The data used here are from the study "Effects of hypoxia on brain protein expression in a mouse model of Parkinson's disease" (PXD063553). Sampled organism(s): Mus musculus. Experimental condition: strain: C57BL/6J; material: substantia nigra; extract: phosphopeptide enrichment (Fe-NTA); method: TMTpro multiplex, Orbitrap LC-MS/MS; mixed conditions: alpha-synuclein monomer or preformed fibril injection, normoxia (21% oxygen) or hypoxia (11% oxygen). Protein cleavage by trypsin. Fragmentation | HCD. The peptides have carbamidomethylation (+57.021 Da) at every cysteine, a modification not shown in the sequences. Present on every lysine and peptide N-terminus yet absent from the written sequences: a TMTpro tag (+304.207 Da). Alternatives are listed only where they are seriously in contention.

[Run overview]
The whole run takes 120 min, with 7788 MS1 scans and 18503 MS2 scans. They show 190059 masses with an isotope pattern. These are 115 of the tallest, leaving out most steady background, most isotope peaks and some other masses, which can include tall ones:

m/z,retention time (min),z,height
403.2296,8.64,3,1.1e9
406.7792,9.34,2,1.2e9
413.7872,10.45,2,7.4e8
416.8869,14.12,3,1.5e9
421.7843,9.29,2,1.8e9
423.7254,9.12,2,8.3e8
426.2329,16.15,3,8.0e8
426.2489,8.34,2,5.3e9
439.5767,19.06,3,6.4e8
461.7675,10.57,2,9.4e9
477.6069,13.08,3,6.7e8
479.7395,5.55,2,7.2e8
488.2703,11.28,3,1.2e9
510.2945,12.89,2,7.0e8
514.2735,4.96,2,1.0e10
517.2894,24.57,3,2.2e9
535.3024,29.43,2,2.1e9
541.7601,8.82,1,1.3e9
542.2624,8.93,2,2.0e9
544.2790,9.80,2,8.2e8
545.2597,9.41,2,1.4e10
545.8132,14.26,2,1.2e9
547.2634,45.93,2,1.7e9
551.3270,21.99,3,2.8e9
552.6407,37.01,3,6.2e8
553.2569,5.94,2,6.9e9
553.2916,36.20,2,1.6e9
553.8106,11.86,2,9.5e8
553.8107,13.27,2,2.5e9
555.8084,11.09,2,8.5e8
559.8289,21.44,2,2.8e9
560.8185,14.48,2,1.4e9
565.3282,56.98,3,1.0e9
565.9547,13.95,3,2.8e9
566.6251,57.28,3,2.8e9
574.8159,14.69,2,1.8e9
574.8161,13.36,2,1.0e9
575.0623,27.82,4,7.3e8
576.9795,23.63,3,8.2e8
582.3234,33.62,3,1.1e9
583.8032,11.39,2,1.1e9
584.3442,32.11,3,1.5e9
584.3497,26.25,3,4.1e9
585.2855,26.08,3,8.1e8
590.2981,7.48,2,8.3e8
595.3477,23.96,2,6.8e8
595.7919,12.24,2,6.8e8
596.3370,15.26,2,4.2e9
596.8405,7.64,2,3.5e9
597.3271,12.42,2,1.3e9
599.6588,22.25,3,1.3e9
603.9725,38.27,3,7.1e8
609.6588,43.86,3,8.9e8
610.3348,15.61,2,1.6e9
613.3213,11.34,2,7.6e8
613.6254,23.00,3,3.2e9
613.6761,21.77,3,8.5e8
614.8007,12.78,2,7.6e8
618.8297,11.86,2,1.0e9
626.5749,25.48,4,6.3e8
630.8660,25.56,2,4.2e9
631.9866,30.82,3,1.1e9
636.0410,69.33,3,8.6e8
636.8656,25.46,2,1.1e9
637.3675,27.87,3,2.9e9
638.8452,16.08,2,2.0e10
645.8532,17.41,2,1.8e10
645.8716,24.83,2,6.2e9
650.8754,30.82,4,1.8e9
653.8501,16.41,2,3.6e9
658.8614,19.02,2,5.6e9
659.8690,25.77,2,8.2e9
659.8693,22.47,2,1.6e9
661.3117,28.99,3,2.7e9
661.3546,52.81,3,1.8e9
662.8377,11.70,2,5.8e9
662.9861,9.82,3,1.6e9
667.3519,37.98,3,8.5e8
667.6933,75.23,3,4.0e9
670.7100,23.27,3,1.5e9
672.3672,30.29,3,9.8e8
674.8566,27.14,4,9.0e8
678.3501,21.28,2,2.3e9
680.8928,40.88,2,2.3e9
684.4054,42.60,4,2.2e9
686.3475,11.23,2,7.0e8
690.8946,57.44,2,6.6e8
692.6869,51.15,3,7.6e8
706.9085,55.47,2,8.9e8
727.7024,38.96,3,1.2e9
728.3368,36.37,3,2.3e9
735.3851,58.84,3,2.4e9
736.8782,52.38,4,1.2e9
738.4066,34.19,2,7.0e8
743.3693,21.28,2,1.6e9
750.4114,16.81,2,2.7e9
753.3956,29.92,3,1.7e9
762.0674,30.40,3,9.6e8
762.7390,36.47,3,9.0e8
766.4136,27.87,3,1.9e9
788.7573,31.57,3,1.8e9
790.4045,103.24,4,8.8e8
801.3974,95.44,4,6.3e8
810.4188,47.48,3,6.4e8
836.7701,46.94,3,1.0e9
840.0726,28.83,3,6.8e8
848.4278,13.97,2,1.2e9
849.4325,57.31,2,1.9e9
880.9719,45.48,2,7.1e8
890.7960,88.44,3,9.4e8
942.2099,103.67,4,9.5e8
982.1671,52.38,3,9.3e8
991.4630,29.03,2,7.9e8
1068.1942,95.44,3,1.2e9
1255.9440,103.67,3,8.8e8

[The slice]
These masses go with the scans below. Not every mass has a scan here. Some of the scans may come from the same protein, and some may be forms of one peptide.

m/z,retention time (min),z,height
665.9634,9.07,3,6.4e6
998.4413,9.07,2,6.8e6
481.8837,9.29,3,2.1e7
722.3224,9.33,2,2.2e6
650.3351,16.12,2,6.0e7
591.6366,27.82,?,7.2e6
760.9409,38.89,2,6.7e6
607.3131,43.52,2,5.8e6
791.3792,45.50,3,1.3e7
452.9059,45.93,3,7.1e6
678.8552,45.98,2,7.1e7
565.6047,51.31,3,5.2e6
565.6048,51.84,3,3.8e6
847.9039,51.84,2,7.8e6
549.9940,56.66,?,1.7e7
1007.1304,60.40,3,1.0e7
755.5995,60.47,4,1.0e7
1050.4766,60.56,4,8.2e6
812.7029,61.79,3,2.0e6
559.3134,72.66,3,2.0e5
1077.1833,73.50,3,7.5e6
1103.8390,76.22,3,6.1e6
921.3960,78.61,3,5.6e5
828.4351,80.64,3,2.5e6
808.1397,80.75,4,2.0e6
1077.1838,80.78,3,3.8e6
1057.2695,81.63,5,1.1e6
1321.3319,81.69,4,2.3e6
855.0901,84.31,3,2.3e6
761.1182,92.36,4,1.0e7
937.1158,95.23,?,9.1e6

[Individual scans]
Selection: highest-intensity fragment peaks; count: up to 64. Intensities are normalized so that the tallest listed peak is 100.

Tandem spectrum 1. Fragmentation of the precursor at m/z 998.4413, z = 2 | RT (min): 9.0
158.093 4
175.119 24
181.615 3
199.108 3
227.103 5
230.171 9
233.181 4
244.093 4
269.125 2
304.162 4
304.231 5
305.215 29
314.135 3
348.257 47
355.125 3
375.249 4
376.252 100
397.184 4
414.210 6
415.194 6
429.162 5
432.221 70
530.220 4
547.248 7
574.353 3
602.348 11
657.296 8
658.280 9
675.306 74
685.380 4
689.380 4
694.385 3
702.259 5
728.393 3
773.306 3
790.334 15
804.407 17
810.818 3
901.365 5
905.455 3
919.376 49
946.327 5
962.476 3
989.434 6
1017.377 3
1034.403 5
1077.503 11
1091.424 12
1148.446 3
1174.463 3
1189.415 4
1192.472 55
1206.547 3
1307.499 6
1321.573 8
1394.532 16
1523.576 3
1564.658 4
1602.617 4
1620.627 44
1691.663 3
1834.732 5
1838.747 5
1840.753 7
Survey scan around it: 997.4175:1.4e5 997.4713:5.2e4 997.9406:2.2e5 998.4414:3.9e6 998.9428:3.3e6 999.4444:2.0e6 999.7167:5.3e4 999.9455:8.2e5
Peptide call: APESDTGDEDQDQER
Confidence in the match: 99%
Fragment assignments:
| m/z | ion |
|---|---|
| 158.093 | y1-NH3 |
| 175.119 | y1 |
| 199.108 | internal PE-CO |
| 227.103 | internal PE |
| 244.093 | internal DQ |
| 304.162 | y2 |
| 305.215 | whole tag |
| 314.135 | internal PES |
| 348.257 | a1 |
| 376.252 | b1 |
| 414.210 | y3-H2O |
| 415.194 | y3-NH3 |
| 429.162 | internal PESD |
| 432.221 | y3 |
| 530.220 | y4-NH3 |
| 547.248 | y4 |
| 574.353 | a3 |
| 602.348 | b3 |
| 657.296 | y5-H2O |
| 658.280 | y5-NH3 |
| 675.306 | y5 |
| 689.380 | b4 |
| 773.306 | y6-NH3 |
| 790.334 | y6 |
| 804.407 | b5 |
| 810.818 | y14^2 |
| 901.365 | y7-H2O |
| 905.455 | b6 |
| 919.376 | y7 |
| 962.476 | b7 |
| 989.434 | p-H2O^2 |
| 1017.377 | y8-NH3 |
| 1034.403 | y8 |
| 1077.503 | b8 |
| 1091.424 | y9 |
| 1174.463 | y10-H2O |
| 1192.472 | y10 |
| 1206.547 | b9 |
| 1307.499 | y11 |
| 1321.573 | b10 |
| 1394.532 | y12 |
| 1523.576 | y13 |
| 1564.658 | b12 |
| 1602.617 | y14-H2O |
| 1620.627 | y14 |

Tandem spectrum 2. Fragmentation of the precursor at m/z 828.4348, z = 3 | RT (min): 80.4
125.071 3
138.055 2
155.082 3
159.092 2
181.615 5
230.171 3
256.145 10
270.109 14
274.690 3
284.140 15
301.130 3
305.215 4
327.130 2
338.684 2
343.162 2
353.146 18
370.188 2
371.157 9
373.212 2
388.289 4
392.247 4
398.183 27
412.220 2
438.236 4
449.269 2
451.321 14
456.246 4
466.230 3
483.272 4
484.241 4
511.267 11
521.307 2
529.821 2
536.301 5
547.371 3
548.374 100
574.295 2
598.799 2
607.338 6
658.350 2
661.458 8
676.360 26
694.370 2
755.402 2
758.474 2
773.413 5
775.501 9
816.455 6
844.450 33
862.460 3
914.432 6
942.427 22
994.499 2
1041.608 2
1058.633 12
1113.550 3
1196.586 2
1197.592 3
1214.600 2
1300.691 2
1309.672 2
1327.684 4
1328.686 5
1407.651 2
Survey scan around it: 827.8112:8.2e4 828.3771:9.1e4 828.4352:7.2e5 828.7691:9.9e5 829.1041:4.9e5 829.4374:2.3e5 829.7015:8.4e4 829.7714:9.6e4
Peptide call: SGSAS[+79.9663]PAPGDTLPWNLPK
Confidence in the match: 99%
Fragment assignments:
| m/z | ion |
|---|---|
| 155.082 | internal PG |
| 159.092 | Imm-W |
| 256.145 | internal PW-CO |
| 270.109 | internal PGD |
| 274.690 | y2^2 |
| 284.140 | internal PW |
| 301.130 | internal WN |
| 305.215 | whole tag |
| 371.157 | internal PGDT |
| 392.247 | b1 |
| 398.183 | internal PWN |
| 449.269 | b2 |
| 451.321 | y1 |
| 484.241 | internal PGDTL |
| 511.267 | internal LPWN |
| 521.307 | y6-NH3^2 |
| 529.821 | y6^2 |
| 536.301 | b3 |
| 548.374 | y2 |
| 607.338 | b4 |
| 661.458 | y3 |
| 676.360 | b5-H3PO4 |
| 758.474 | y4-NH3 |
| 773.413 | b6-H3PO4 |
| 775.501 | y4 |
| 844.450 | b7-H3PO4 |
| 914.432 | a7 |
| 942.427 | b7 |
| 1041.608 | y6-NH3 |
| 1058.633 | y6 |
| 1113.550 | b10-H3PO4 |
| 1214.600 | b11-H3PO4 |
| 1327.684 | b12-H3PO4 |
| 1328.686 | b12-H3PO4+i |
| 1407.651 | b12-H2O |

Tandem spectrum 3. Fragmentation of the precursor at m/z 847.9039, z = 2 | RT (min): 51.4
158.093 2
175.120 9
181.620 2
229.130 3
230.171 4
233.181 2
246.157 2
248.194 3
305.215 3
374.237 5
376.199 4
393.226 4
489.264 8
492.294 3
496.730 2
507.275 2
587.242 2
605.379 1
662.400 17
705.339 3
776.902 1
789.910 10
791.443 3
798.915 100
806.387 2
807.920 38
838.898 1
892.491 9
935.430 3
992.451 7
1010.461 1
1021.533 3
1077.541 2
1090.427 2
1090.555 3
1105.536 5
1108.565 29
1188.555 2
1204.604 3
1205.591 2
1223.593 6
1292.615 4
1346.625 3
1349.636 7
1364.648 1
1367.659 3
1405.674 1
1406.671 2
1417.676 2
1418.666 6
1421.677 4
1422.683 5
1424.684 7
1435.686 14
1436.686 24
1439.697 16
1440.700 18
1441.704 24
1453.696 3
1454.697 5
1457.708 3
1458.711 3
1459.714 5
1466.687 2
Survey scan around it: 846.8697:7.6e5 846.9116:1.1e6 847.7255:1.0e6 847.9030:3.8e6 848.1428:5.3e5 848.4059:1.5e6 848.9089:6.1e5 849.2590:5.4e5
Peptide call: S[+79.9663]DSETEGLVFAR
Confidence in the match: 99%
Fragment assignments:
| m/z | ion |
|---|---|
| 158.093 | y1-NH3 |
| 175.120 | y1 |
| 229.130 | y2-NH3 |
| 246.157 | y2 |
| 305.215 | whole tag |
| 376.199 | y3-NH3 |
| 393.226 | y3 |
| 489.264 | b2-H3PO4 |
| 492.294 | y4 |
| 587.242 | b2 |
| 605.379 | y5 |
| 662.400 | y6 |
| 705.339 | b4-H3PO4 |
| 791.443 | y7 |
| 798.915 | p-H3PO4^2 |
| 806.387 | b5-H3PO4 |
| 838.898 | p-H2O^2 |
| 892.491 | y8 |
| 935.430 | b6-H3PO4 |
| 992.451 | b7-H3PO4 |
| 1021.533 | y9 |
| 1090.427 | b7 |
| 1090.555 | y10-H2O |
| 1105.536 | b8-H3PO4 |
| 1108.565 | y10 |
| 1204.604 | b9-H3PO4 |
| 1205.591 | y11-H2O |
| 1223.593 | y11 |

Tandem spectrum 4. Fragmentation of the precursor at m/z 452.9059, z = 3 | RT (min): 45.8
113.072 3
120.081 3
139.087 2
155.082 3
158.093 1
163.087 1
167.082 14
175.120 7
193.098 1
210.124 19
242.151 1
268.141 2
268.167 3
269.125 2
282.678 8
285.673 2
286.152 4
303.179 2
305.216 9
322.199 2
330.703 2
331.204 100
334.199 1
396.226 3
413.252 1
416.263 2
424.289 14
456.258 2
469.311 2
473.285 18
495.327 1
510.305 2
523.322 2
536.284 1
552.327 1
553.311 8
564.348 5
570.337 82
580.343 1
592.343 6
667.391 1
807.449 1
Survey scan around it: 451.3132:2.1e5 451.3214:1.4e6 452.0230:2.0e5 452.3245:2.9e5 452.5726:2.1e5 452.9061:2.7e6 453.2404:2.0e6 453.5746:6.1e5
Peptide call: FAS[+79.9663]PPGLQR
Confidence in the match: 99%
Fragment assignments:
| m/z | ion |
|---|---|
| 120.081 | Imm-F |
| 155.082 | internal PG |
| 158.093 | y1-NH3 |
| 175.120 | y1 |
| 242.151 | internal LQ |
| 268.167 | internal PGL |
| 285.673 | y5^2 |
| 286.152 | y2-NH3 |
| 303.179 | y2 |
| 305.216 | whole tag |
| 334.199 | y6^2 |
| 396.226 | internal PGLQ |
| 416.263 | y3 |
| 424.289 | a1 |
| 456.258 | y4-NH3 |
| 473.285 | y4 |
| 495.327 | a2 |
| 523.322 | b2 |
| 553.311 | y5-NH3 |
| 570.337 | y5 |
| 592.343 | b3-H3PO4 |
| 667.391 | y6 |
| 807.449 | y8-H3PO4 |

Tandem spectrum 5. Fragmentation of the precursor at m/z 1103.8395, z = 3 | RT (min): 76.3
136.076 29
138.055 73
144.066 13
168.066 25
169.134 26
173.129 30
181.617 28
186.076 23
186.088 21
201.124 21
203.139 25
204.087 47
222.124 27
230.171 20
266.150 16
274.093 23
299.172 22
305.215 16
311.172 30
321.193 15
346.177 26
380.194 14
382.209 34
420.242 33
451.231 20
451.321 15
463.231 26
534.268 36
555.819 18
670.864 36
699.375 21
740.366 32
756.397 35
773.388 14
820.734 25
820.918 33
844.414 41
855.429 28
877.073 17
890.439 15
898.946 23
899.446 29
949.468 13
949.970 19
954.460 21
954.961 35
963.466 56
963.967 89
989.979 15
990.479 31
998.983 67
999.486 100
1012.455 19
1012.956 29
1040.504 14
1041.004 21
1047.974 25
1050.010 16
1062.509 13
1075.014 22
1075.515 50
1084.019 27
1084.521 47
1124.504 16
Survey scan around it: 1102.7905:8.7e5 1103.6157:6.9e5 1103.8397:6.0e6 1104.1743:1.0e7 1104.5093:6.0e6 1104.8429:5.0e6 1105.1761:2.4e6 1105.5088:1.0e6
Peptide call: DKEETEGNES[+79.9663]SEATS[+79.9663]PVNAIYSLA
Confidence in the match: 55%
Other contenders: DKEETEGNES[+79.9663]SEATSPVNAIYS[+79.9663]LA (15%); DKEETEGNESS[+79.9663]EATS[+79.9663]PVNAIYSLA (10%); none of these (20%)
The doubt is over which residue is modified.
Fragment assignments for the leading candidate:
| m/z | ion |
|---|---|
| 136.076 | Imm-Y |
| 203.139 | y2 |
| 299.172 | internal NAI |
| 305.215 | whole tag |
| 311.172 | internal PVN |
| 382.209 | internal PVNA |
| 420.242 | b1 |
| 555.819 | b4^2 |
| 670.864 | b6^2 |
| 699.375 | b7^2 |
| 756.397 | b8^2 |
| 820.918 | b9^2 |
| 855.429 | b10-H3PO4^2 |
| 898.946 | b11-H3PO4^2 |
| 899.446 | b11-H3PO4^2+i |
| 963.466 | b12-H3PO4^2 |
| 963.967 | b12-H3PO4^2+i |
| 998.983 | b13-H3PO4^2 |
| 999.486 | b13-H3PO4^2+i |
| 1012.455 | b12^2 |
| 1012.956 | b12^2+i |
| 1047.974 | b13^2 |

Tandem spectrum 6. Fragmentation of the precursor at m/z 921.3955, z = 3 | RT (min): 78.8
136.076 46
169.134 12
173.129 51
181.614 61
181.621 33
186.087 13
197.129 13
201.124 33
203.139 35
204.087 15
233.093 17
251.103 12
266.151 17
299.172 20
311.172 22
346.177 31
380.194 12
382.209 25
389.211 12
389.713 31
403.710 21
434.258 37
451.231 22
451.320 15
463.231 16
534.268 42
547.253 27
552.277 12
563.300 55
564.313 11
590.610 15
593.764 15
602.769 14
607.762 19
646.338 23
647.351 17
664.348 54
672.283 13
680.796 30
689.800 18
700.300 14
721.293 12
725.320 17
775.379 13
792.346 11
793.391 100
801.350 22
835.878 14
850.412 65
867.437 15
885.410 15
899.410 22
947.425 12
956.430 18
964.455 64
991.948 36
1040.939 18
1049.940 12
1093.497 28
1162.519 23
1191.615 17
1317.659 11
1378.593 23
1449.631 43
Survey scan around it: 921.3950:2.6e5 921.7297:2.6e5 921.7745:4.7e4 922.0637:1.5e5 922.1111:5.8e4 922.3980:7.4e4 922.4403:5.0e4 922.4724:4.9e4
Peptide call: EETEGNES[+79.9663]SEATS[+79.9663]PVNAIYSLA
Confidence in the match: 45%
Other contenders: EETEGNESS[+79.9663]EATS[+79.9663]PVNAIYSLA (45%)
The doubt is over which residue is modified.
Fragment assignments for the leading candidate:
| m/z | ion |
|---|---|
| 136.076 | Imm-Y |
| 203.139 | y2 |
| 299.172 | internal NAI |
| 311.172 | internal PVN |
| 382.209 | internal PVNA |
| 434.258 | b1 |
| 563.300 | b2 |
| 646.338 | b3-H2O |
| 664.348 | b3 |
| 775.379 | b4-H2O |
| 793.391 | b4 |
| 850.412 | b5 |
| 947.425 | b6-NH3 |
| 964.455 | b6 |
| 1093.497 | b7 |
| 1162.519 | b8-H3PO4 |
| 1317.659 | y13-H3PO4 |
| 1378.593 | b10-H3PO4 |
| 1449.631 | b11-H3PO4 |

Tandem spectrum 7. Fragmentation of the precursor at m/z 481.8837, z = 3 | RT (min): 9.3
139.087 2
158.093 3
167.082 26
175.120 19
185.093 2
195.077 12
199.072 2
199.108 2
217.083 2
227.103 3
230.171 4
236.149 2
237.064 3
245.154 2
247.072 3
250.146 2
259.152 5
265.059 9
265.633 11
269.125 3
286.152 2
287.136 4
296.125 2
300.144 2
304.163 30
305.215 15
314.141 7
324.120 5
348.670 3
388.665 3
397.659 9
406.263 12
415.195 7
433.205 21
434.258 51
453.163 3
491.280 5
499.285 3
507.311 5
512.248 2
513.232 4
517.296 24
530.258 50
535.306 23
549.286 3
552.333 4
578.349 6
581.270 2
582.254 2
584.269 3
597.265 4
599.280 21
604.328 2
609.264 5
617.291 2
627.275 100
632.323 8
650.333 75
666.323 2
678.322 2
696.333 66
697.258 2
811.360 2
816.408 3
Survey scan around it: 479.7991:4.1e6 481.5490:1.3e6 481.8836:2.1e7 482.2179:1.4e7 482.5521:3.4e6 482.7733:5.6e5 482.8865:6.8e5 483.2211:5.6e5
Peptide call: ETDPS[+79.9663]PEER
Confidence in the match: 99%
Fragment assignments:
| m/z | ion |
|---|---|
| 158.093 | y1-NH3 |
| 175.120 | y1 |
| 199.072 | internal TD-H2O |
| 199.108 | internal PE-CO |
| 217.083 | internal TD |
| 227.103 | internal PE |
| 237.064 | internal PS[+79.9663]-CO |
| 265.059 | internal PS[+79.9663] |
| 265.633 | y4^2 |
| 286.152 | y2-H2O |
| 287.136 | y2-NH3 |
| 300.144 | y5-H3PO4^2 |
| 304.163 | y2 |
| 305.215 | whole tag |
| 348.670 | y6-H3PO4^2 |
| 397.659 | y6^2 |
| 406.263 | a1 |
| 415.195 | y3-H2O |
| 433.205 | y3 |
| 434.258 | b1 |
| 507.311 | a2 |
| 512.248 | y4-H2O |
| 513.232 | y4-NH3 |
| 517.296 | b2-H2O |
| 530.258 | y4 |
| 535.306 | b2 |
| 599.280 | y5-H3PO4 |
| 632.323 | b3-H2O |
| 650.333 | b3 |
| 696.333 | y6-H3PO4 |
| 697.258 | y5 |
| 811.360 | y7-H3PO4 |
| 816.408 | b5-H3PO4 |

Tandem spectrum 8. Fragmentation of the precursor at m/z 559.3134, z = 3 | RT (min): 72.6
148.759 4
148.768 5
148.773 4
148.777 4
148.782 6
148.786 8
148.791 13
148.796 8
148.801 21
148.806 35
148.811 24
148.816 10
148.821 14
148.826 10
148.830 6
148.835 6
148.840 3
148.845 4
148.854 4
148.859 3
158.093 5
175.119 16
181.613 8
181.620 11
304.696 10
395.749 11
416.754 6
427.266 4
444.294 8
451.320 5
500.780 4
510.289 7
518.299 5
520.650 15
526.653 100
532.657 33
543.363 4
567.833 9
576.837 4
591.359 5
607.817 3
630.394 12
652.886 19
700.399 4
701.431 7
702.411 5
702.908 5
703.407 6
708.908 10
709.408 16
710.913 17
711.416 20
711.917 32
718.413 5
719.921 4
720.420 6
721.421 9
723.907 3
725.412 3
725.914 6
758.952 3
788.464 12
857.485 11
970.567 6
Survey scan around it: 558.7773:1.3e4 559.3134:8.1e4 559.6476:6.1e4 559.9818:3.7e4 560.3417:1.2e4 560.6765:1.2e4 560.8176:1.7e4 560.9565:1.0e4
Peptide call: FRLS[+79.9663]SASVLGVR
Confidence in the match: 98%
Fragment assignments:
| m/z | ion |
|---|---|
| 158.093 | y1-NH3 |
| 175.119 | y1 |
| 304.696 | b2^2 |
| 395.749 | b4-H3PO4^2 |
| 427.266 | y4-NH3 |
| 444.294 | y4 |
| 518.299 | b7-H3PO4^2 |
| 526.653 | p-H3PO4^3 |
| 543.363 | y5 |
| 567.833 | b8-H3PO4^2 |
| 591.359 | b2-NH3 |
| 607.817 | b8-H2O^2 |
| 630.394 | y6 |
| 652.886 | b10-H3PO4^2 |
| 701.431 | y7 |
| 788.464 | y8 |
| 857.485 | y9-H3PO4 |
| 970.567 | y10-H3PO4 |

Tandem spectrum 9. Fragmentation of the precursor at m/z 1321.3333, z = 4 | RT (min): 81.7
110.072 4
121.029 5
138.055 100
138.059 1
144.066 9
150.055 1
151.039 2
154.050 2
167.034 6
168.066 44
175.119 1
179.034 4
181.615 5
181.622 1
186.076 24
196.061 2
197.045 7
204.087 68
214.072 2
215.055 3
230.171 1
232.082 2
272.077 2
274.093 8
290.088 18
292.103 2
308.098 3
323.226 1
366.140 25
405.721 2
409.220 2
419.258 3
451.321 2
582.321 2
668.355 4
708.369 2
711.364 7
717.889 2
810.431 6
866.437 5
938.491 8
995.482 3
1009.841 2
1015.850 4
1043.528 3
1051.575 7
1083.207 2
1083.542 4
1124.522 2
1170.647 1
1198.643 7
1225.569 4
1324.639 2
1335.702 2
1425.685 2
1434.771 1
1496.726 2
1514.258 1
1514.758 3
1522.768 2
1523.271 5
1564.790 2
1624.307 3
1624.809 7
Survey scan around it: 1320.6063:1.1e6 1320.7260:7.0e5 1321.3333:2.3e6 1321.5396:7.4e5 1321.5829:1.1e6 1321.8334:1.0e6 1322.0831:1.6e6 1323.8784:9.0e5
Peptide call: NYEVQLFHVNATVTEEGTGLEFSR plus an N-glycan near 2238 Da; its composition is open
Confidence in the match: 90%
Fragment assignments:
| m/z | ion |
|---|---|
| 110.072 | Imm-H |
| 138.055 | ox HexNAc fragment |
| 144.066 | ox HexNAc fragment |
| 168.066 | ox HexNAc-2H2O |
| 175.119 | y1 |
| 186.076 | ox HexNAc-H2O |
| 204.087 | ox HexNAc |
| 274.093 | ox NeuAc-H2O |
| 292.103 | ox NeuAc |
| 366.140 | ox HexHexNAc |
| 409.220 | y3 |
| 419.258 | b1 |
| 582.321 | b2 |
| 668.355 | b8^2 |
| 708.369 | y6 |
| 711.364 | b3 |
| 717.889 | b9^2 |
| 810.431 | b4 |
| 866.437 | y8 |
| 938.491 | b5 |
| 995.482 | y9 |
| 1051.575 | b6 |
| 1083.207 | Y1^3 |
| 1083.542 | Y1^3+i |
| 1124.522 | y10 |
| 1170.647 | a7 |
| 1198.643 | b7 |
| 1225.569 | y11 |
| 1324.639 | y12 |
| 1335.702 | b8 |
| 1425.685 | y13 |
| 1434.771 | b9 |
| 1496.726 | y14 |
| 1522.768 | Y0^2 |
| 1523.271 | Y0^2+i |
| 1624.307 | Y1^2 |
| 1624.809 | Y1^2+i |

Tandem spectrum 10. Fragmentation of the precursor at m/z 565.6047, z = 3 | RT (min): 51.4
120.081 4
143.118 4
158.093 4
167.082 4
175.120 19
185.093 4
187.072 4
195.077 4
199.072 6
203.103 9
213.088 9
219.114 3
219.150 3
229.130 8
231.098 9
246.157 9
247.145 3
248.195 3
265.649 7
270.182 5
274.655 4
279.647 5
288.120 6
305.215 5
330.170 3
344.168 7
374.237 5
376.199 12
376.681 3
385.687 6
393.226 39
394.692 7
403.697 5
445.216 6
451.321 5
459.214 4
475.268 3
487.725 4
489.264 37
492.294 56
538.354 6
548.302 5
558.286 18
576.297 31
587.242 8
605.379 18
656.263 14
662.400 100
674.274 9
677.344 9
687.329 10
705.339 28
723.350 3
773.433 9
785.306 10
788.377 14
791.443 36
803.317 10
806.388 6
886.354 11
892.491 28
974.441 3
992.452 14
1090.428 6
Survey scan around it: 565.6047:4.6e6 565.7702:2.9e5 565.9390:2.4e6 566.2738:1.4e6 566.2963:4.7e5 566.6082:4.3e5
Same neutral mass as scan 3, in a different charge state and at about the same time. Shared peaks include scan 3's y1, y2, y3, y4, y5, y6, y7 and y8.
Peptide call: S[+79.9663]DSETEGLVFAR
Confidence in the match: 99%
Fragment assignments:
| m/z | ion |
|---|---|
| 120.081 | Imm-F |
| 158.093 | y1-NH3 |
| 175.120 | y1 |
| 187.072 | internal EG |
| 203.103 | internal ET-CO |
| 213.088 | internal ET-H2O |
| 219.114 | internal FA |
| 219.150 | internal VF-CO |
| 229.130 | y2-NH3 |
| 231.098 | internal ET |
| 246.157 | y2 |
| 247.145 | internal VF |
| 270.182 | internal GLV |
| 288.120 | internal TEG |
| 305.215 | whole tag |
| 376.199 | y3-NH3 |
| 393.226 | y3 |
| 475.268 | y4-NH3 |
| 489.264 | b2-H3PO4 |
| 492.294 | y4 |
| 576.297 | b3-H3PO4 |
| 587.242 | b2 |
| 605.379 | y5 |
| 656.263 | b3-H2O |
| 662.400 | y6 |
| 674.274 | b3 |
| 705.339 | b4-H3PO4 |
| 773.433 | y7-H2O |
| 785.306 | b4-H2O |
| 791.443 | y7 |
| 803.317 | b4 |
| 806.388 | b5-H3PO4 |
| 886.354 | b5-H2O |
| 892.491 | y8 |
| 992.452 | b7-H3PO4 |
| 1090.428 | b7 |

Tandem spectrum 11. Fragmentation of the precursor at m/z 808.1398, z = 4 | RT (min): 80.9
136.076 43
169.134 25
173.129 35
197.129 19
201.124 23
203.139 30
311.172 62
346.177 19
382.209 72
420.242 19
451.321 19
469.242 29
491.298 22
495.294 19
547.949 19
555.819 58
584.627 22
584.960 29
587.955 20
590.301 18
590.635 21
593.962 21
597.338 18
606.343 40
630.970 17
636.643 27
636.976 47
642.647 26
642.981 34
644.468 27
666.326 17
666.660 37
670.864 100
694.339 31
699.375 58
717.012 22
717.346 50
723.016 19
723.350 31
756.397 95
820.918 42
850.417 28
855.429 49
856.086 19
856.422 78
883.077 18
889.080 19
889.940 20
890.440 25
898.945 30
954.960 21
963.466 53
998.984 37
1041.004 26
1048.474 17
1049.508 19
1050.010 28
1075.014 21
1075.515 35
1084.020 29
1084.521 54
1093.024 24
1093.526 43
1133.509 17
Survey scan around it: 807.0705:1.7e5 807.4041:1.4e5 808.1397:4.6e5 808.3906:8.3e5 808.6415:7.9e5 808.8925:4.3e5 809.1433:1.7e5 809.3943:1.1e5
Peptide call: DKEETEGNES[+79.9663]SEATSPVNAIYSLA
Confidence in the match: 85%
Other contenders: DKEETEGNESS[+79.9663]EATSPVNAIYSLA (15%)
The doubt is over which residue is modified.
Fragment assignments for the leading candidate:
| m/z | ion |
|---|---|
| 136.076 | Imm-Y |
| 203.139 | y2 |
| 311.172 | internal PVN |
| 382.209 | internal PVNA |
| 420.242 | b1 |
| 491.298 | b3^2 |
| 495.294 | internal PVNAI |
| 555.819 | b4^2 |
| 597.338 | b5-H2O^2 |
| 606.343 | b5^2 |
| 670.864 | b6^2 |
| 699.375 | b7^2 |
| 756.397 | b8^2 |
| 820.918 | b9^2 |
| 855.429 | b10-H3PO4^2 |
| 898.945 | b11-H3PO4^2 |
| 963.466 | b12-H3PO4^2 |
| 998.984 | b13-H3PO4^2 |
| 1049.508 | b14-H3PO4^2 |
| 1050.010 | b14-H3PO4^2+i |
| 1093.024 | b15-H3PO4^2 |
| 1093.526 | b15-H3PO4^2+i |
| 1133.509 | b15-NH3^2 |

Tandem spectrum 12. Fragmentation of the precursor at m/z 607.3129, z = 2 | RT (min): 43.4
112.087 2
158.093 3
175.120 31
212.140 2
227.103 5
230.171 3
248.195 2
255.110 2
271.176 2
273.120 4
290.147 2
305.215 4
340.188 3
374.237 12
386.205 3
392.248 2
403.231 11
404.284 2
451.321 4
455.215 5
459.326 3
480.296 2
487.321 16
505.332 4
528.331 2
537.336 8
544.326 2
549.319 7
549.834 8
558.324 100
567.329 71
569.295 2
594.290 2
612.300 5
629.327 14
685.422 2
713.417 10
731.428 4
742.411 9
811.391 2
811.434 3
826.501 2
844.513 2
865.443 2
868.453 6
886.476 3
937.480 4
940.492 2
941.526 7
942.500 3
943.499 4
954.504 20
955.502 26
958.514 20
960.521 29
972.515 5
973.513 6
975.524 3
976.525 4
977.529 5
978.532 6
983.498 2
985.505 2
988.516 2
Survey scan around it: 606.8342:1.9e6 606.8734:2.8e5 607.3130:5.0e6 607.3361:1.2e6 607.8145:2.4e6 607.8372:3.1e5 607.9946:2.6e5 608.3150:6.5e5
Peptide call: S[+79.9663]LPELDR
Confidence in the match: 99%
Fragment assignments:
| m/z | ion |
|---|---|
| 112.087 | Imm-R-NH3 |
| 158.093 | y1-NH3 |
| 175.120 | y1 |
| 227.103 | internal PE |
| 273.120 | y2-NH3 |
| 290.147 | y2 |
| 305.215 | whole tag |
| 340.188 | internal LPE |
| 386.205 | y3-NH3 |
| 403.231 | y3 |
| 455.215 | internal PELD |
| 487.321 | b2-H3PO4 |
| 558.324 | p-H3PO4^2 |
| 612.300 | y5-NH3 |
| 629.327 | y5 |
| 713.417 | b4-H3PO4 |
| 742.411 | y6 |
| 811.391 | b4 |
| 826.501 | b5-H3PO4 |
| 941.526 | b6-H3PO4 |

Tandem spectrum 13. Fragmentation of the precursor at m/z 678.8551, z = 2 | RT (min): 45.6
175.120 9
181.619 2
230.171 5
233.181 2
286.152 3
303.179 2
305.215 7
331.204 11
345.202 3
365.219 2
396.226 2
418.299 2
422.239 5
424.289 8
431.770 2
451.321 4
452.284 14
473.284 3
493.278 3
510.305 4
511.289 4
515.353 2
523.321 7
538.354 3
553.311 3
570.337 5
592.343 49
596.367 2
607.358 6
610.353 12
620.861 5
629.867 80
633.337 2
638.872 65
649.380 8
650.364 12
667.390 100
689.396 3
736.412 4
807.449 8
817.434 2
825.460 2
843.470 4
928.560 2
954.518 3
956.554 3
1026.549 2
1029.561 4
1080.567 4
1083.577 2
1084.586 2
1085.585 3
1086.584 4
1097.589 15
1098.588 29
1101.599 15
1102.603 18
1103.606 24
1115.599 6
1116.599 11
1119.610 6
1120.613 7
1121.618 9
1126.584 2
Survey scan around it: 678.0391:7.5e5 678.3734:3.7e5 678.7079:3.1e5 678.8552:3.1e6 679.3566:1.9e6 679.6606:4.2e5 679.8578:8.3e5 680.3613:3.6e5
Same neutral mass as scan 4, at another charge and at about the same time. Shared peaks include scan 4's b2, y1, y2, y4, y5 and y6.
Peptide call: FAS[+79.9663]PPGLQR
Confidence in the match: 99%
Fragment assignments:
| m/z | ion |
|---|---|
| 175.120 | y1 |
| 286.152 | y2-NH3 |
| 303.179 | y2 |
| 305.215 | whole tag |
| 365.219 | internal PPGL |
| 396.226 | internal PGLQ |
| 424.289 | a1 |
| 452.284 | b1 |
| 473.284 | y4 |
| 493.278 | internal PPGLQ |
| 523.321 | b2 |
| 553.311 | y5-NH3 |
| 570.337 | y5 |
| 592.343 | b3-H3PO4 |
| 629.867 | p-H3PO4^2 |
| 650.364 | y6-NH3 |
| 667.390 | y6 |
| 689.396 | b4-H3PO4 |
| 736.412 | y7-H3PO4 |
| 807.449 | y8-H3PO4 |
| 843.470 | b6-H3PO4 |
| 956.554 | b7-H3PO4 |

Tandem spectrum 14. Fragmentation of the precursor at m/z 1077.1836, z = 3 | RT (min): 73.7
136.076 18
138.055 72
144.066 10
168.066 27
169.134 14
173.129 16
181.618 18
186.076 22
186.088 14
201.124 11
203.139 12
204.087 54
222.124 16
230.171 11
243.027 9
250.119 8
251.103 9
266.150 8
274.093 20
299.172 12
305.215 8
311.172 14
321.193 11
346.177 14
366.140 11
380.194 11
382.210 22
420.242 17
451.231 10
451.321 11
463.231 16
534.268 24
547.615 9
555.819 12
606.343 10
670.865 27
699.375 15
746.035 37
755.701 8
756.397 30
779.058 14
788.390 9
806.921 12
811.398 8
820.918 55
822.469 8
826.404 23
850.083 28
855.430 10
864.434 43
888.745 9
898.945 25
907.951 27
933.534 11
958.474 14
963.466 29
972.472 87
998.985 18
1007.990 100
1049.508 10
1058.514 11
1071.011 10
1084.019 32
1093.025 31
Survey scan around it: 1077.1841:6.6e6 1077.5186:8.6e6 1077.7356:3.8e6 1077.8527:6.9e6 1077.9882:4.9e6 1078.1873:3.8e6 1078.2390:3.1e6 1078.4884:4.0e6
The same neutral mass as scan 11, at another charge, but 7 min earlier. A modification may sit on another residue here, which would move the fragments between the two sites. The peaks in common include that scan's b1, b4^2, b5^2, b6^2, b7^2, b8^2, b9^2 and y2.
Peptide call: DKEETEGNESSEATS[+79.9663]PVNAIYSLA
Confidence in the match: 65%
Other contenders: DKEETEGNES[+79.9663]SEATSPVNAIYSLA (10%); DKEETEGNESS[+79.9663]EATSPVNAIYSLA (10%); DKEETEGNESSEATSPVNAIY[+79.9663]SLA (5%)
The doubt is over which residue is modified.
Fragment assignments for the leading candidate:
| m/z | ion |
|---|---|
| 136.076 | Imm-Y |
| 173.129 | internal SL-CO |
| 186.088 | internal NA |
| 201.124 | internal SL |
| 203.139 | y2 |
| 251.103 | internal YS |
| 299.172 | internal NAI |
| 305.215 | whole tag |
| 311.172 | internal PVN |
| 382.210 | internal PVNA |
| 420.242 | b1 |
| 555.819 | b4^2 |
| 606.343 | b5^2 |
| 670.865 | b6^2 |
| 699.375 | b7^2 |
| 756.397 | b8^2 |
| 820.918 | b9^2 |
| 855.430 | b10-H2O^2 |
| 864.434 | b10^2 |
| 898.945 | b11-H2O^2 |
| 907.951 | b11^2 |
| 963.466 | b12-H2O^2 |
| 972.472 | b12^2 |
| 998.985 | b13-H2O^2 |
| 1007.990 | b13^2 |
| 1049.508 | b14-H2O^2 |
| 1058.514 | b14^2 |
| 1093.025 | b15-H3PO4^2 |

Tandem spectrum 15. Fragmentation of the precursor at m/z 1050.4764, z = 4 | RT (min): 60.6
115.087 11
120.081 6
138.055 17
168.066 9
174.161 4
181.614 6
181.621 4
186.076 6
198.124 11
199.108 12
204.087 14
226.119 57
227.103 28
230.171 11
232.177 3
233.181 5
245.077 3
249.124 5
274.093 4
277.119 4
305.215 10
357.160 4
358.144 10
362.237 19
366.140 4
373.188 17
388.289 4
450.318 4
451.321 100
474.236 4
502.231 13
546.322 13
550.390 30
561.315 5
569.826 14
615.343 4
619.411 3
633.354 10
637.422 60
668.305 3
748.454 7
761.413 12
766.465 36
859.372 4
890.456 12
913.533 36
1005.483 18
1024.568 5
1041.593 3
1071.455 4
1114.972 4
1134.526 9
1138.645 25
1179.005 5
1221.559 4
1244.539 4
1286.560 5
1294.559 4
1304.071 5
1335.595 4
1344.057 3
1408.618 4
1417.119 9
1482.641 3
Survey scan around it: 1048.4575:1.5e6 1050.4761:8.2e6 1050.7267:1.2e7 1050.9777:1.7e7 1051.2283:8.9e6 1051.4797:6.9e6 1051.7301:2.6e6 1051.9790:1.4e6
Peptide call: GPSSQEDESGGLEDS[+79.9663]PDRGACSTPEMPQFESVK
Confidence in the match: 50%
Other contenders: GPSSQEDESGGLEDSPDRGACST[+79.9663]PEMPQFESVK (30%); GPSSQEDESGGLEDSPDRGACS[+79.9663]TPEMPQFESVK (15%)
The doubt is over which residue is modified.
Fragment assignments for the leading candidate:
| m/z | ion |
|---|---|
| 120.081 | Imm-F |
| 198.124 | internal PQ-CO |
| 199.108 | internal TP |
| 226.119 | internal PQ |
| 227.103 | internal PE |
| 245.077 | internal ED |
| 249.124 | internal FE-CO |
| 277.119 | internal FE |
| 305.215 | whole tag |
| 357.160 | internal MPQ |
| 358.144 | internal PEM |
| 362.237 | b1 |
| 373.188 | internal PQF |
| 451.321 | y1 |
| 502.231 | internal PQFE |
| 546.322 | b3 |
| 550.390 | y2 |
| 561.315 | y7-NH3^2 |
| 569.826 | y7^2 |
| 615.343 | b4-H2O |
| 619.411 | y3-H2O |
| 633.354 | b4 |
| 637.422 | y3 |
| 748.454 | y4-H2O |
| 761.413 | b5 |
| 766.465 | y4 |
| 890.456 | b6 |
| 913.533 | y5 |
| 1005.483 | b7 |
| 1024.568 | y6-NH3 |
| 1041.593 | y6 |
| 1134.526 | b8 |
| 1138.645 | y7 |
| 1221.559 | b9 |
| 1335.595 | b11 |

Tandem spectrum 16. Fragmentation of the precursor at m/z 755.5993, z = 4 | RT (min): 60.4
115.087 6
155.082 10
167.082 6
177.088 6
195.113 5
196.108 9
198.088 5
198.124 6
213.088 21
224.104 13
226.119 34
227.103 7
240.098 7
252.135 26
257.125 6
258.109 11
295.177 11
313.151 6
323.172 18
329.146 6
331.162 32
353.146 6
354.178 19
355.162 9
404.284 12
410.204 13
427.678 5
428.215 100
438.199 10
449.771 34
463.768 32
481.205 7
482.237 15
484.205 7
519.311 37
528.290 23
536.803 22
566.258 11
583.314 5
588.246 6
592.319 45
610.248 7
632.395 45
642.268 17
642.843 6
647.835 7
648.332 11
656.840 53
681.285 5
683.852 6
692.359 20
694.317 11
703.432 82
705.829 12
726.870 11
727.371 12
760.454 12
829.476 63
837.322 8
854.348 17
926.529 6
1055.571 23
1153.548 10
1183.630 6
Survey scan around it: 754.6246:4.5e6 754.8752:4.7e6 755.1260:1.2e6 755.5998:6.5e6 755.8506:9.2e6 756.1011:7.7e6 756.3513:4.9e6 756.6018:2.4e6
Peptide call: VDLAGS[+79.9663]PEQEASGLPDPQQQCPPGAS
Confidence in the match: 99%
Fragment assignments:
| m/z | ion |
|---|---|
| 155.082 | internal PG |
| 177.088 | y2 |
| 195.113 | internal PP |
| 198.124 | internal PQ-CO |
| 213.088 | internal PD |
| 226.119 | internal PQ |
| 227.103 | internal PE |
| 240.098 | internal EQ-H2O |
| 252.135 | internal PPG |
| 257.125 | internal QQ |
| 258.109 | internal EQ |
| 313.151 | y4-H2O |
| 323.172 | internal PPGA |
| 329.146 | internal QEA |
| 331.162 | y4 |
| 354.178 | internal PQQ |
| 355.162 | internal PEQ |
| 404.284 | b1 |
| 410.204 | y5-H2O |
| 428.215 | y5 |
| 438.199 | internal PDPQ |
| 482.237 | internal PQQQ |
| 484.205 | internal PEQE |
| 519.311 | b2 |
| 566.258 | internal PDPQQ |
| 588.246 | y6 |
| 632.395 | b3 |
| 642.268 | internal PQQQC |
| 694.317 | internal PDPQQQ |
| 703.432 | b4 |
| 760.454 | b5 |
| 829.476 | b6-H3PO4 |
| 926.529 | b7-H3PO4 |
| 1055.571 | b8-H3PO4 |
| 1153.548 | b8 |
| 1183.630 | b9-H3PO4 |

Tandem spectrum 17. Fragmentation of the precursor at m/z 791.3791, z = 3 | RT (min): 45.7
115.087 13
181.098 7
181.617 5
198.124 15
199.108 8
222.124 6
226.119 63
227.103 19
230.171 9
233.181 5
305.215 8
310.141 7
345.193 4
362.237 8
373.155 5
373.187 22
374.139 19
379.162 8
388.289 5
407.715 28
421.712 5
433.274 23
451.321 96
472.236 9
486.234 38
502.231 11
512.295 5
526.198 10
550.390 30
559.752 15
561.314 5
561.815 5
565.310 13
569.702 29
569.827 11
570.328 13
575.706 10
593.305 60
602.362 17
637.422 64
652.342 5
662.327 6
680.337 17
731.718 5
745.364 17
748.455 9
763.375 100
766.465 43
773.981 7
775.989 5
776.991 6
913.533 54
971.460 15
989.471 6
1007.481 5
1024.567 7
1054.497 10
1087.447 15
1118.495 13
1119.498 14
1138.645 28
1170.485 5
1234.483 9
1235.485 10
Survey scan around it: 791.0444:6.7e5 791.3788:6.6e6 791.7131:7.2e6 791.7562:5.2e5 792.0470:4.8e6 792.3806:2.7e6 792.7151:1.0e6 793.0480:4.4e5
Peptide call: GACST[+79.9663]PEM[+15.9949]PQFESVK
Confidence in the match: 98%
Fragment assignments:
| m/z | ion |
|---|---|
| 198.124 | internal PQ-CO |
| 199.108 | internal PE-CO |
| 226.119 | internal PQ |
| 227.103 | internal PE |
| 305.215 | whole tag |
| 362.237 | b1 |
| 373.155 | internal M[+15.9949]PQ |
| 373.187 | internal PQF |
| 374.139 | internal PEM[+15.9949] |
| 433.274 | b2 |
| 451.321 | y1 |
| 502.231 | internal PQFE |
| 512.295 | y6-H2O^2 |
| 550.390 | y2 |
| 561.314 | y7-NH3^2 |
| 561.815 | y7-NH3^2+i |
| 565.310 | a3 |
| 569.827 | y7^2 |
| 570.328 | y7^2+i |
| 593.305 | b3 |
| 637.422 | y3 |
| 652.342 | a4 |
| 662.327 | b4-H2O |
| 680.337 | b4 |
| 748.455 | y4-H2O |
| 763.375 | b5-H3PO4 |
| 766.465 | y4 |
| 913.533 | y5 |
| 989.471 | b7-H3PO4 |
| 1024.567 | y6-NH3 |
| 1087.447 | b7 |
| 1138.645 | y7 |
| 1170.485 | b8-CH4SO |
| 1234.483 | b8 |
| 1235.485 | b8+i |

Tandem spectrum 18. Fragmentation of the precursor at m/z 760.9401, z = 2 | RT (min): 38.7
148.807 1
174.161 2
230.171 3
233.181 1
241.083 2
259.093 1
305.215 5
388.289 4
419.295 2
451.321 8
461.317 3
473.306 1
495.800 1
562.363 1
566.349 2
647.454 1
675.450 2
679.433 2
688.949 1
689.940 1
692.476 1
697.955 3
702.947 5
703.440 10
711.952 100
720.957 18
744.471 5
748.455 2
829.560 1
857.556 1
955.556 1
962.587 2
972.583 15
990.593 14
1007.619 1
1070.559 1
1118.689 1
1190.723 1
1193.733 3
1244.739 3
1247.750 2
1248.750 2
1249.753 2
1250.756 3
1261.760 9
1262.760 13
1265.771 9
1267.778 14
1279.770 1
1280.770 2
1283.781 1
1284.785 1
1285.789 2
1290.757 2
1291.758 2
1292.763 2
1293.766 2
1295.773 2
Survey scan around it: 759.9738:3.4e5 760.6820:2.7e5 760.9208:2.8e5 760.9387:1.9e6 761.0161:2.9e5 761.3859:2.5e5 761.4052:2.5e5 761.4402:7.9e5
Peptide call: RTLS[+79.9663]IDK
Confidence in the match: 50%
Other contenders: RTIS[+79.9663]LDK (50%)
The sequence fits with Ile and with Leu.
Fragment assignments for the leading candidate:
| m/z | ion |
|---|---|
| 305.215 | whole tag |
| 451.321 | y1 |
| 461.317 | b1 |
| 562.363 | b2 |
| 566.349 | y2 |
| 647.454 | a3 |
| 675.450 | b3 |
| 679.433 | y3 |
| 711.952 | p-H3PO4^2 |
| 744.471 | b4-H3PO4 |
| 748.455 | y4-H3PO4 |
| 857.556 | b5-H3PO4 |
| 962.587 | y6-H3PO4 |
| 972.583 | b6-H3PO4 |
| 1070.559 | b6 |

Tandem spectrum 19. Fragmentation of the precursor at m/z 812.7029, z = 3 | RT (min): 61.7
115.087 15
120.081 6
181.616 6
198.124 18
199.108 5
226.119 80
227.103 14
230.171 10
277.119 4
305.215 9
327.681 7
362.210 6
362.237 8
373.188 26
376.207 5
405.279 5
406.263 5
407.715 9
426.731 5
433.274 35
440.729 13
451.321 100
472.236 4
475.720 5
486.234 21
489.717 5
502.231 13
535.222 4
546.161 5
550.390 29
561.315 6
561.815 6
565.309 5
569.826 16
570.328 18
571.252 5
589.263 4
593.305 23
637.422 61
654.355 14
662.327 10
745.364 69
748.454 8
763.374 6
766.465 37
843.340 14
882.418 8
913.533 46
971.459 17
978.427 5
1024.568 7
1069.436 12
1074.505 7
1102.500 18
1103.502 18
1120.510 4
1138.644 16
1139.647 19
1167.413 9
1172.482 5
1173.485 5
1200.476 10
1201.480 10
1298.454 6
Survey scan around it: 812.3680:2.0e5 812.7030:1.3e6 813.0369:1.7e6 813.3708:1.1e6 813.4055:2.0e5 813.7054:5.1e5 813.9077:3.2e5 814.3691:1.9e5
Relative to scan 17, this peptide measures about 63.97 Da heavier. Shared peaks include scan 17's b3, y1, y2, y3, y4, y5, y7 and y7^2. Moved by the same mass: scan 17's b8 to 1298.454.
Peptide call: GACS[+79.9663]T[+79.9663]PEMPQFESVK
Confidence in the match: 99%
Fragment assignments:
| m/z | ion |
|---|---|
| 120.081 | Imm-F |
| 198.124 | internal PQ-CO |
| 199.108 | internal PE-CO |
| 226.119 | internal PQ |
| 227.103 | internal PE |
| 277.119 | internal FE |
| 305.215 | whole tag |
| 362.237 | b1 |
| 373.188 | internal PQF |
| 405.279 | a2 |
| 433.274 | b2 |
| 451.321 | y1 |
| 502.231 | internal PQFE |
| 550.390 | y2 |
| 561.315 | y7-NH3^2 |
| 561.815 | y7-NH3^2+i |
| 565.309 | a3 |
| 569.826 | y7^2 |
| 570.328 | y7^2+i |
| 589.263 | internal PQFES |
| 593.305 | b3 |
| 637.422 | y3 |
| 662.327 | b4-H3PO4 |
| 748.454 | y4-H2O |
| 766.465 | y4 |
| 843.340 | b5-H3PO4 |
| 913.533 | y5 |
| 1024.568 | y6-NH3 |
| 1069.436 | b7-H3PO4 |
| 1138.644 | y7 |
| 1139.647 | y7+i |
| 1167.413 | b7 |
| 1200.476 | b8-H3PO4 |
| 1201.480 | b8-H3PO4+i |
| 1298.454 | b8 |

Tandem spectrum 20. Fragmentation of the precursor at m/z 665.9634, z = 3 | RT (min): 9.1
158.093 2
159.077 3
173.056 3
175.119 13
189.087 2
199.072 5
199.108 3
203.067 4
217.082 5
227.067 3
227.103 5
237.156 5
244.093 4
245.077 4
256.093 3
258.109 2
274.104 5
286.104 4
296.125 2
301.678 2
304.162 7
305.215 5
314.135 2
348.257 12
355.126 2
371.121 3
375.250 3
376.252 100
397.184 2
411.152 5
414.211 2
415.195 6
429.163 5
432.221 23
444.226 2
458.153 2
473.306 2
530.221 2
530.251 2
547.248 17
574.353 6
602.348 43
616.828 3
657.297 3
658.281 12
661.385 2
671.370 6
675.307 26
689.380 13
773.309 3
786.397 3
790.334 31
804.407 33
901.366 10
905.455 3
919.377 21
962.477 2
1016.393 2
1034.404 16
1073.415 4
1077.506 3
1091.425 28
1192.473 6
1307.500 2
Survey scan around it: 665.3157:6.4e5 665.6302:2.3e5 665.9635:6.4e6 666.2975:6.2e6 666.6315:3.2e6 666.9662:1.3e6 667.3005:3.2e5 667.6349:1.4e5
Same neutral mass as scan 1, in a different charge state and at about the same time. Shared peaks include that scan's y4, y5, y6, y7, y8, y9, y10 and y11.
Peptide call: APESDTGDEDQDQER
Confidence in the match: 99%
Fragment assignments:
| m/z | ion |
|---|---|
| 158.093 | y1-NH3 |
| 159.077 | internal TG |
| 173.056 | internal GD |
| 175.119 | y1 |
| 189.087 | internal ES-CO |
| 199.072 | internal ES-H2O |
| 199.108 | internal PE-CO |
| 203.067 | internal SD |
| 217.082 | internal ES |
| 227.067 | internal DE-H2O |
| 227.103 | internal PE |
| 244.093 | internal DQ |
| 245.077 | internal DE |
| 256.093 | internal DTG-H2O |
| 258.109 | internal QE |
| 274.104 | internal DTG |
| 296.125 | internal PES-H2O |
| 304.162 | y2 |
| 305.215 | whole tag |
| 314.135 | internal PES |
| 348.257 | a1 |
| 376.252 | b1 |
| 414.211 | y3-H2O |
| 415.195 | y3-NH3 |
| 429.163 | internal PESD |
| 432.221 | y3 |
| 473.306 | b2 |
| 530.221 | y4-NH3 |
| 547.248 | y4 |
| 574.353 | a3 |
| 602.348 | b3 |
| 657.297 | y5-H2O |
| 658.281 | y5-NH3 |
| 661.385 | a4 |
| 671.370 | b4-H2O |
| 675.307 | y5 |
| 689.380 | b4 |
| 773.309 | y6-NH3 |
| 786.397 | b5-H2O |
| 790.334 | y6 |
| 804.407 | b5 |
| 901.366 | y7-H2O |
| 905.455 | b6 |
| 919.377 | y7 |
| 962.477 | b7 |
| 1016.393 | y8-H2O |
| 1034.404 | y8 |
| 1073.415 | y9-H2O |
| 1077.506 | b8 |
| 1091.425 | y9 |
| 1192.473 | y10 |
| 1307.500 | y11 |

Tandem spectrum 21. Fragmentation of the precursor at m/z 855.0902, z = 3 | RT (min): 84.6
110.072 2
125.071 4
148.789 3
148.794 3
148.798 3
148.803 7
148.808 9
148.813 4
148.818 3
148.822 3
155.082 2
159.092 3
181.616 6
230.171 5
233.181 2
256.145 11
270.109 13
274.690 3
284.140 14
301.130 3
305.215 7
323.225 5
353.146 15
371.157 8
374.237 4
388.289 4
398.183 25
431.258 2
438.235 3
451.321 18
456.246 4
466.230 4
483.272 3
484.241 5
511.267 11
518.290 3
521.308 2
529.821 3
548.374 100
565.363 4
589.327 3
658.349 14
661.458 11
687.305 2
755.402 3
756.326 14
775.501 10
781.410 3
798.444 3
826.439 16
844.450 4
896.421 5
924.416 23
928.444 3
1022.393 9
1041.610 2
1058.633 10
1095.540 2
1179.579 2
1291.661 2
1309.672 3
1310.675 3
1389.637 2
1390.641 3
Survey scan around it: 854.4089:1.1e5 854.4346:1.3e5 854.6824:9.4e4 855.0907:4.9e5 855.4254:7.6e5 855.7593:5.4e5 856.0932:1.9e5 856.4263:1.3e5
Against scan 2, the neutral mass is about 79.97 Da heavier. The peaks in common include that scan's y1, y2, y2^2, y3, y4, y6 and y6^2. Shifted by that mass: that scan's b4 to 687.305, b7 to 1022.393.
Peptide call: S[+79.9663]GSAS[+79.9663]PAPGDTLPWNLPK
Confidence in the match: 70%
Other contenders: SGS[+79.9663]AS[+79.9663]PAPGDTLPWNLPK (30%)
The doubt is over which residue is modified.
Fragment assignments for the leading candidate:
| m/z | ion |
|---|---|
| 155.082 | internal PG |
| 159.092 | Imm-W |
| 256.145 | internal PW-CO |
| 270.109 | internal PGD |
| 274.690 | y2^2 |
| 284.140 | internal PW |
| 301.130 | internal WN |
| 305.215 | whole tag |
| 371.157 | internal PGDT |
| 398.183 | internal PWN |
| 431.258 | b2-H3PO4 |
| 451.321 | y1 |
| 484.241 | internal PGDTL |
| 511.267 | internal LPWN |
| 518.290 | b3-H3PO4 |
| 521.308 | y6-NH3^2 |
| 529.821 | y6^2 |
| 548.374 | y2 |
| 589.327 | b4-H3PO4 |
| 661.458 | y3 |
| 687.305 | b4 |
| 756.326 | b5-H3PO4 |
| 775.501 | y4 |
| 798.444 | y12-NH3^2 |
| 924.416 | b7-H3PO4 |
| 1022.393 | b7 |
| 1041.610 | y6-NH3 |
| 1058.633 | y6 |

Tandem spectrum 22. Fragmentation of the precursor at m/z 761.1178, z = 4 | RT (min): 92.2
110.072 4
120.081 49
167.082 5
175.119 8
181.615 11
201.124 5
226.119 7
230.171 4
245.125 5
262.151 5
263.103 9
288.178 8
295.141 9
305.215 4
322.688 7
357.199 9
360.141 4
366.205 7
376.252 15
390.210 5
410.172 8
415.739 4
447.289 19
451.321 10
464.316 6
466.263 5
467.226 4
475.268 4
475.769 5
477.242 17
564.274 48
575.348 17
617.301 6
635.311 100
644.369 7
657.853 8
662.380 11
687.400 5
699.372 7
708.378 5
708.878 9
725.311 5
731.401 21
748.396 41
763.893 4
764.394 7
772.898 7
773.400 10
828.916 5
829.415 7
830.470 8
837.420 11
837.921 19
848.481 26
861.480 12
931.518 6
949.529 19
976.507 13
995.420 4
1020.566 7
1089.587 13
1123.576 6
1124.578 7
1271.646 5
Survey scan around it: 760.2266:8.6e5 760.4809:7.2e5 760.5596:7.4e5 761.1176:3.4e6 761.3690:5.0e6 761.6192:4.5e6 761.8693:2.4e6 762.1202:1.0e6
Peptide call: AAQSSVTAS[+79.9663]PQTEEFFDLIASSQSR
Confidence in the match: 98%
Fragment assignments:
| m/z | ion |
|---|---|
| 120.081 | Imm-F |
| 175.119 | y1 |
| 201.124 | internal VT |
| 226.119 | internal PQ |
| 245.125 | y2-NH3 |
| 262.151 | y2 |
| 263.103 | internal FD |
| 305.215 | whole tag |
| 360.141 | internal TEE |
| 376.252 | b1 |
| 390.210 | y3 |
| 410.172 | internal FFD |
| 447.289 | b2 |
| 477.242 | y4 |
| 564.274 | y5 |
| 575.348 | b3 |
| 617.301 | y6-H2O |
| 635.311 | y6 |
| 644.369 | b4-H2O |
| 662.380 | b4 |
| 731.401 | b5-H2O |
| 748.396 | y7 |
| 830.470 | b6-H2O |
| 848.481 | b6 |
| 861.480 | y8 |
| 931.518 | b7-H2O |
| 949.529 | b7 |
| 976.507 | y9 |
| 1020.566 | b8 |
| 1089.587 | b9-H3PO4 |
| 1123.576 | y10 |
| 1124.578 | y10+i |

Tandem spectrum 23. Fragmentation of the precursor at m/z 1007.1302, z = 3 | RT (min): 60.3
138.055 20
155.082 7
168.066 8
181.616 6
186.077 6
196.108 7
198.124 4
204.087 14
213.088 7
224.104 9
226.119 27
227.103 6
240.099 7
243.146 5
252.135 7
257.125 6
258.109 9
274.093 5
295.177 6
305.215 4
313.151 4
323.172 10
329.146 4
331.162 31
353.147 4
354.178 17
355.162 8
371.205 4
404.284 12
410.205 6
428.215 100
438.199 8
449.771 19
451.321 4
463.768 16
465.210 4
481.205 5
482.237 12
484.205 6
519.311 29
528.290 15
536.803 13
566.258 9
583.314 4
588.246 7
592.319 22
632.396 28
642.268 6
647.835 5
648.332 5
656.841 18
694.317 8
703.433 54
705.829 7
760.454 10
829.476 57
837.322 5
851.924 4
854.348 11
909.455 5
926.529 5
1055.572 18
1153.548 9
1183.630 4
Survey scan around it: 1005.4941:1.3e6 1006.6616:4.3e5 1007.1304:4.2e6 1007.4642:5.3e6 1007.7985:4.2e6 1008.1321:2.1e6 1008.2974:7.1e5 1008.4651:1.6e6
Same neutral mass as scan 16, at another charge and at about the same time. Recurring here: scan 16's b2, b3, b4, b5, b8, y4, y5 and y6.
Peptide call: VDLAGS[+79.9663]PEQEASGLPDPQQQCPPGAS
Confidence in the match: 90%
Fragment assignments:
| m/z | ion |
|---|---|
| 155.082 | internal PG |
| 198.124 | internal PQ-CO |
| 213.088 | internal PD |
| 226.119 | internal PQ |
| 227.103 | internal PE |
| 240.099 | internal EQ-H2O |
| 252.135 | internal PPG |
| 257.125 | internal QQ |
| 258.109 | internal EQ |
| 305.215 | whole tag |
| 313.151 | y4-H2O |
| 323.172 | internal PPGA |
| 329.146 | internal QEA |
| 331.162 | y4 |
| 354.178 | internal PQQ |
| 355.162 | internal PEQ |
| 404.284 | b1 |
| 410.205 | y5-H2O |
| 428.215 | y5 |
| 438.199 | internal PDPQ |
| 482.237 | internal PQQQ |
| 484.205 | internal PEQE |
| 519.311 | b2 |
| 566.258 | internal PDPQQ |
| 588.246 | y6 |
| 632.396 | b3 |
| 642.268 | internal PQQQC |
| 694.317 | internal PDPQQQ |
| 703.433 | b4 |
| 760.454 | b5 |
| 829.476 | b6-H3PO4 |
| 926.529 | b7-H3PO4 |
| 1055.572 | b8-H3PO4 |
| 1153.548 | b8 |
| 1183.630 | b9-H3PO4 |

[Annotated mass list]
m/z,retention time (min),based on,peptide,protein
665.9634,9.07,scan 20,APESDTGDEDQDQER,Epb41l1
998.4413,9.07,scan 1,APESDTGDEDQDQER,Epb41l1
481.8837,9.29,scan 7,ETDPS[+79.9663]PEER,Epb41l1
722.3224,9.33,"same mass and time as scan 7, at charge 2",ETDPS[+79.9663]PEER,Epb41l1
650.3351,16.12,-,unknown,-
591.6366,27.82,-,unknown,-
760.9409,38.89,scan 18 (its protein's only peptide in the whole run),RTLS[+79.9663]IDK (I or L uncertain),Mcm10 (or a close relative) (rests on one peptide)
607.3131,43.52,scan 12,S[+79.9663]LPELDR,Epb41l1
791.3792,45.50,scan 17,GACST[+79.9663]PEM[+15.9949]PQFESVK,Epb41l1
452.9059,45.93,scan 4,FAS[+79.9663]PPGLQR,Epb41l1
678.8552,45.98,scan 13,FAS[+79.9663]PPGLQR,Epb41l1
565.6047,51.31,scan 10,S[+79.9663]DSETEGLVFAR,Epb41l1
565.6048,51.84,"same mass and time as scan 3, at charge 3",S[+79.9663]DSETEGLVFAR,Epb41l1
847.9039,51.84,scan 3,S[+79.9663]DSETEGLVFAR,Epb41l1
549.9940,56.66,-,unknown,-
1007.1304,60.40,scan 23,VDLAGS[+79.9663]PEQEASGLPDPQQQCPPGAS,Gpsm1
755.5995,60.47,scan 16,VDLAGS[+79.9663]PEQEASGLPDPQQQCPPGAS,Gpsm1
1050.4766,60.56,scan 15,GPSSQEDESGGLEDS[+79.9663]PDRGACSTPEMPQFESVK (site uncertain),Epb41l1
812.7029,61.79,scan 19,GACS[+79.9663]T[+79.9663]PEMPQFESVK,Epb41l1
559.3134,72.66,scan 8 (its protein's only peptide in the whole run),FRLS[+79.9663]SASVLGVR,Arap1 (rests on one peptide)
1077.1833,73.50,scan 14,DKEETEGNESSEATS[+79.9663]PVNAIYSLA (site uncertain),Nfasc
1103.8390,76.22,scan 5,DKEETEGNES[+79.9663]SEATS[+79.9663]PVNAIYSLA (uncertain),"Nfasc, if the peptide is right"
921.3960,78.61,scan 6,EETEGNES[+79.9663]SEATS[+79.9663]PVNAIYSLA (site uncertain),Nfasc
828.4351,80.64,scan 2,SGSAS[+79.9663]PAPGDTLPWNLPK,Dst
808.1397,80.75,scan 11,DKEETEGNES[+79.9663]SEATSPVNAIYSLA (site uncertain),Nfasc
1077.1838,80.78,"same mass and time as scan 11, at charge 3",DKEETEGNES[+79.9663]SEATSPVNAIYSLA (site uncertain),Nfasc
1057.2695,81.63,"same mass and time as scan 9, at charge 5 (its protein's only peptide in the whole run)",NYEVQLFHVNATVTEEGTGLEFSR carrying about 2238 Da of N-glycan of unsettled composition,Mug1 (rests on one peptide)
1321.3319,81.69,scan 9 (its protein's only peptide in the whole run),NYEVQLFHVNATVTEEGTGLEFSR plus an N-glycan near 2238 Da; its composition is open,Mug1 (rests on one peptide)
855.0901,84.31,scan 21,S[+79.9663]GSAS[+79.9663]PAPGDTLPWNLPK (site uncertain),Dst
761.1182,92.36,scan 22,AAQSSVTAS[+79.9663]PQTEEFFDLIASSQSR,Gpsm1
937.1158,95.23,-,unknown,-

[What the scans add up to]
- Scans 1, 3, 4, 7, 10, 12, 13, 15, 17, 19 and 20: 7 peptides of Erythrocyte membrane protein band 4.1 like 1 (Epb41l1, E9PV14). These scans cover residues 1226-1234, 1252-1266, 1316-1322, 1325-1336, 1340-1372 and 1541-1549 of its 1556 residues.
- Scans 6, 11 and 14: 2 peptides of Neurofascin (Nfasc, Q810U3). These scans cover residues 1217-1240 of its 1240 residues. Scan 5 may belong here too.
- Scans 16, 22 and 23: 2 peptides of G-protein-signaling modulator 1 (Gpsm1, Q6IR34). These scans cover residues 535-559 and 648-673 of its 673 residues.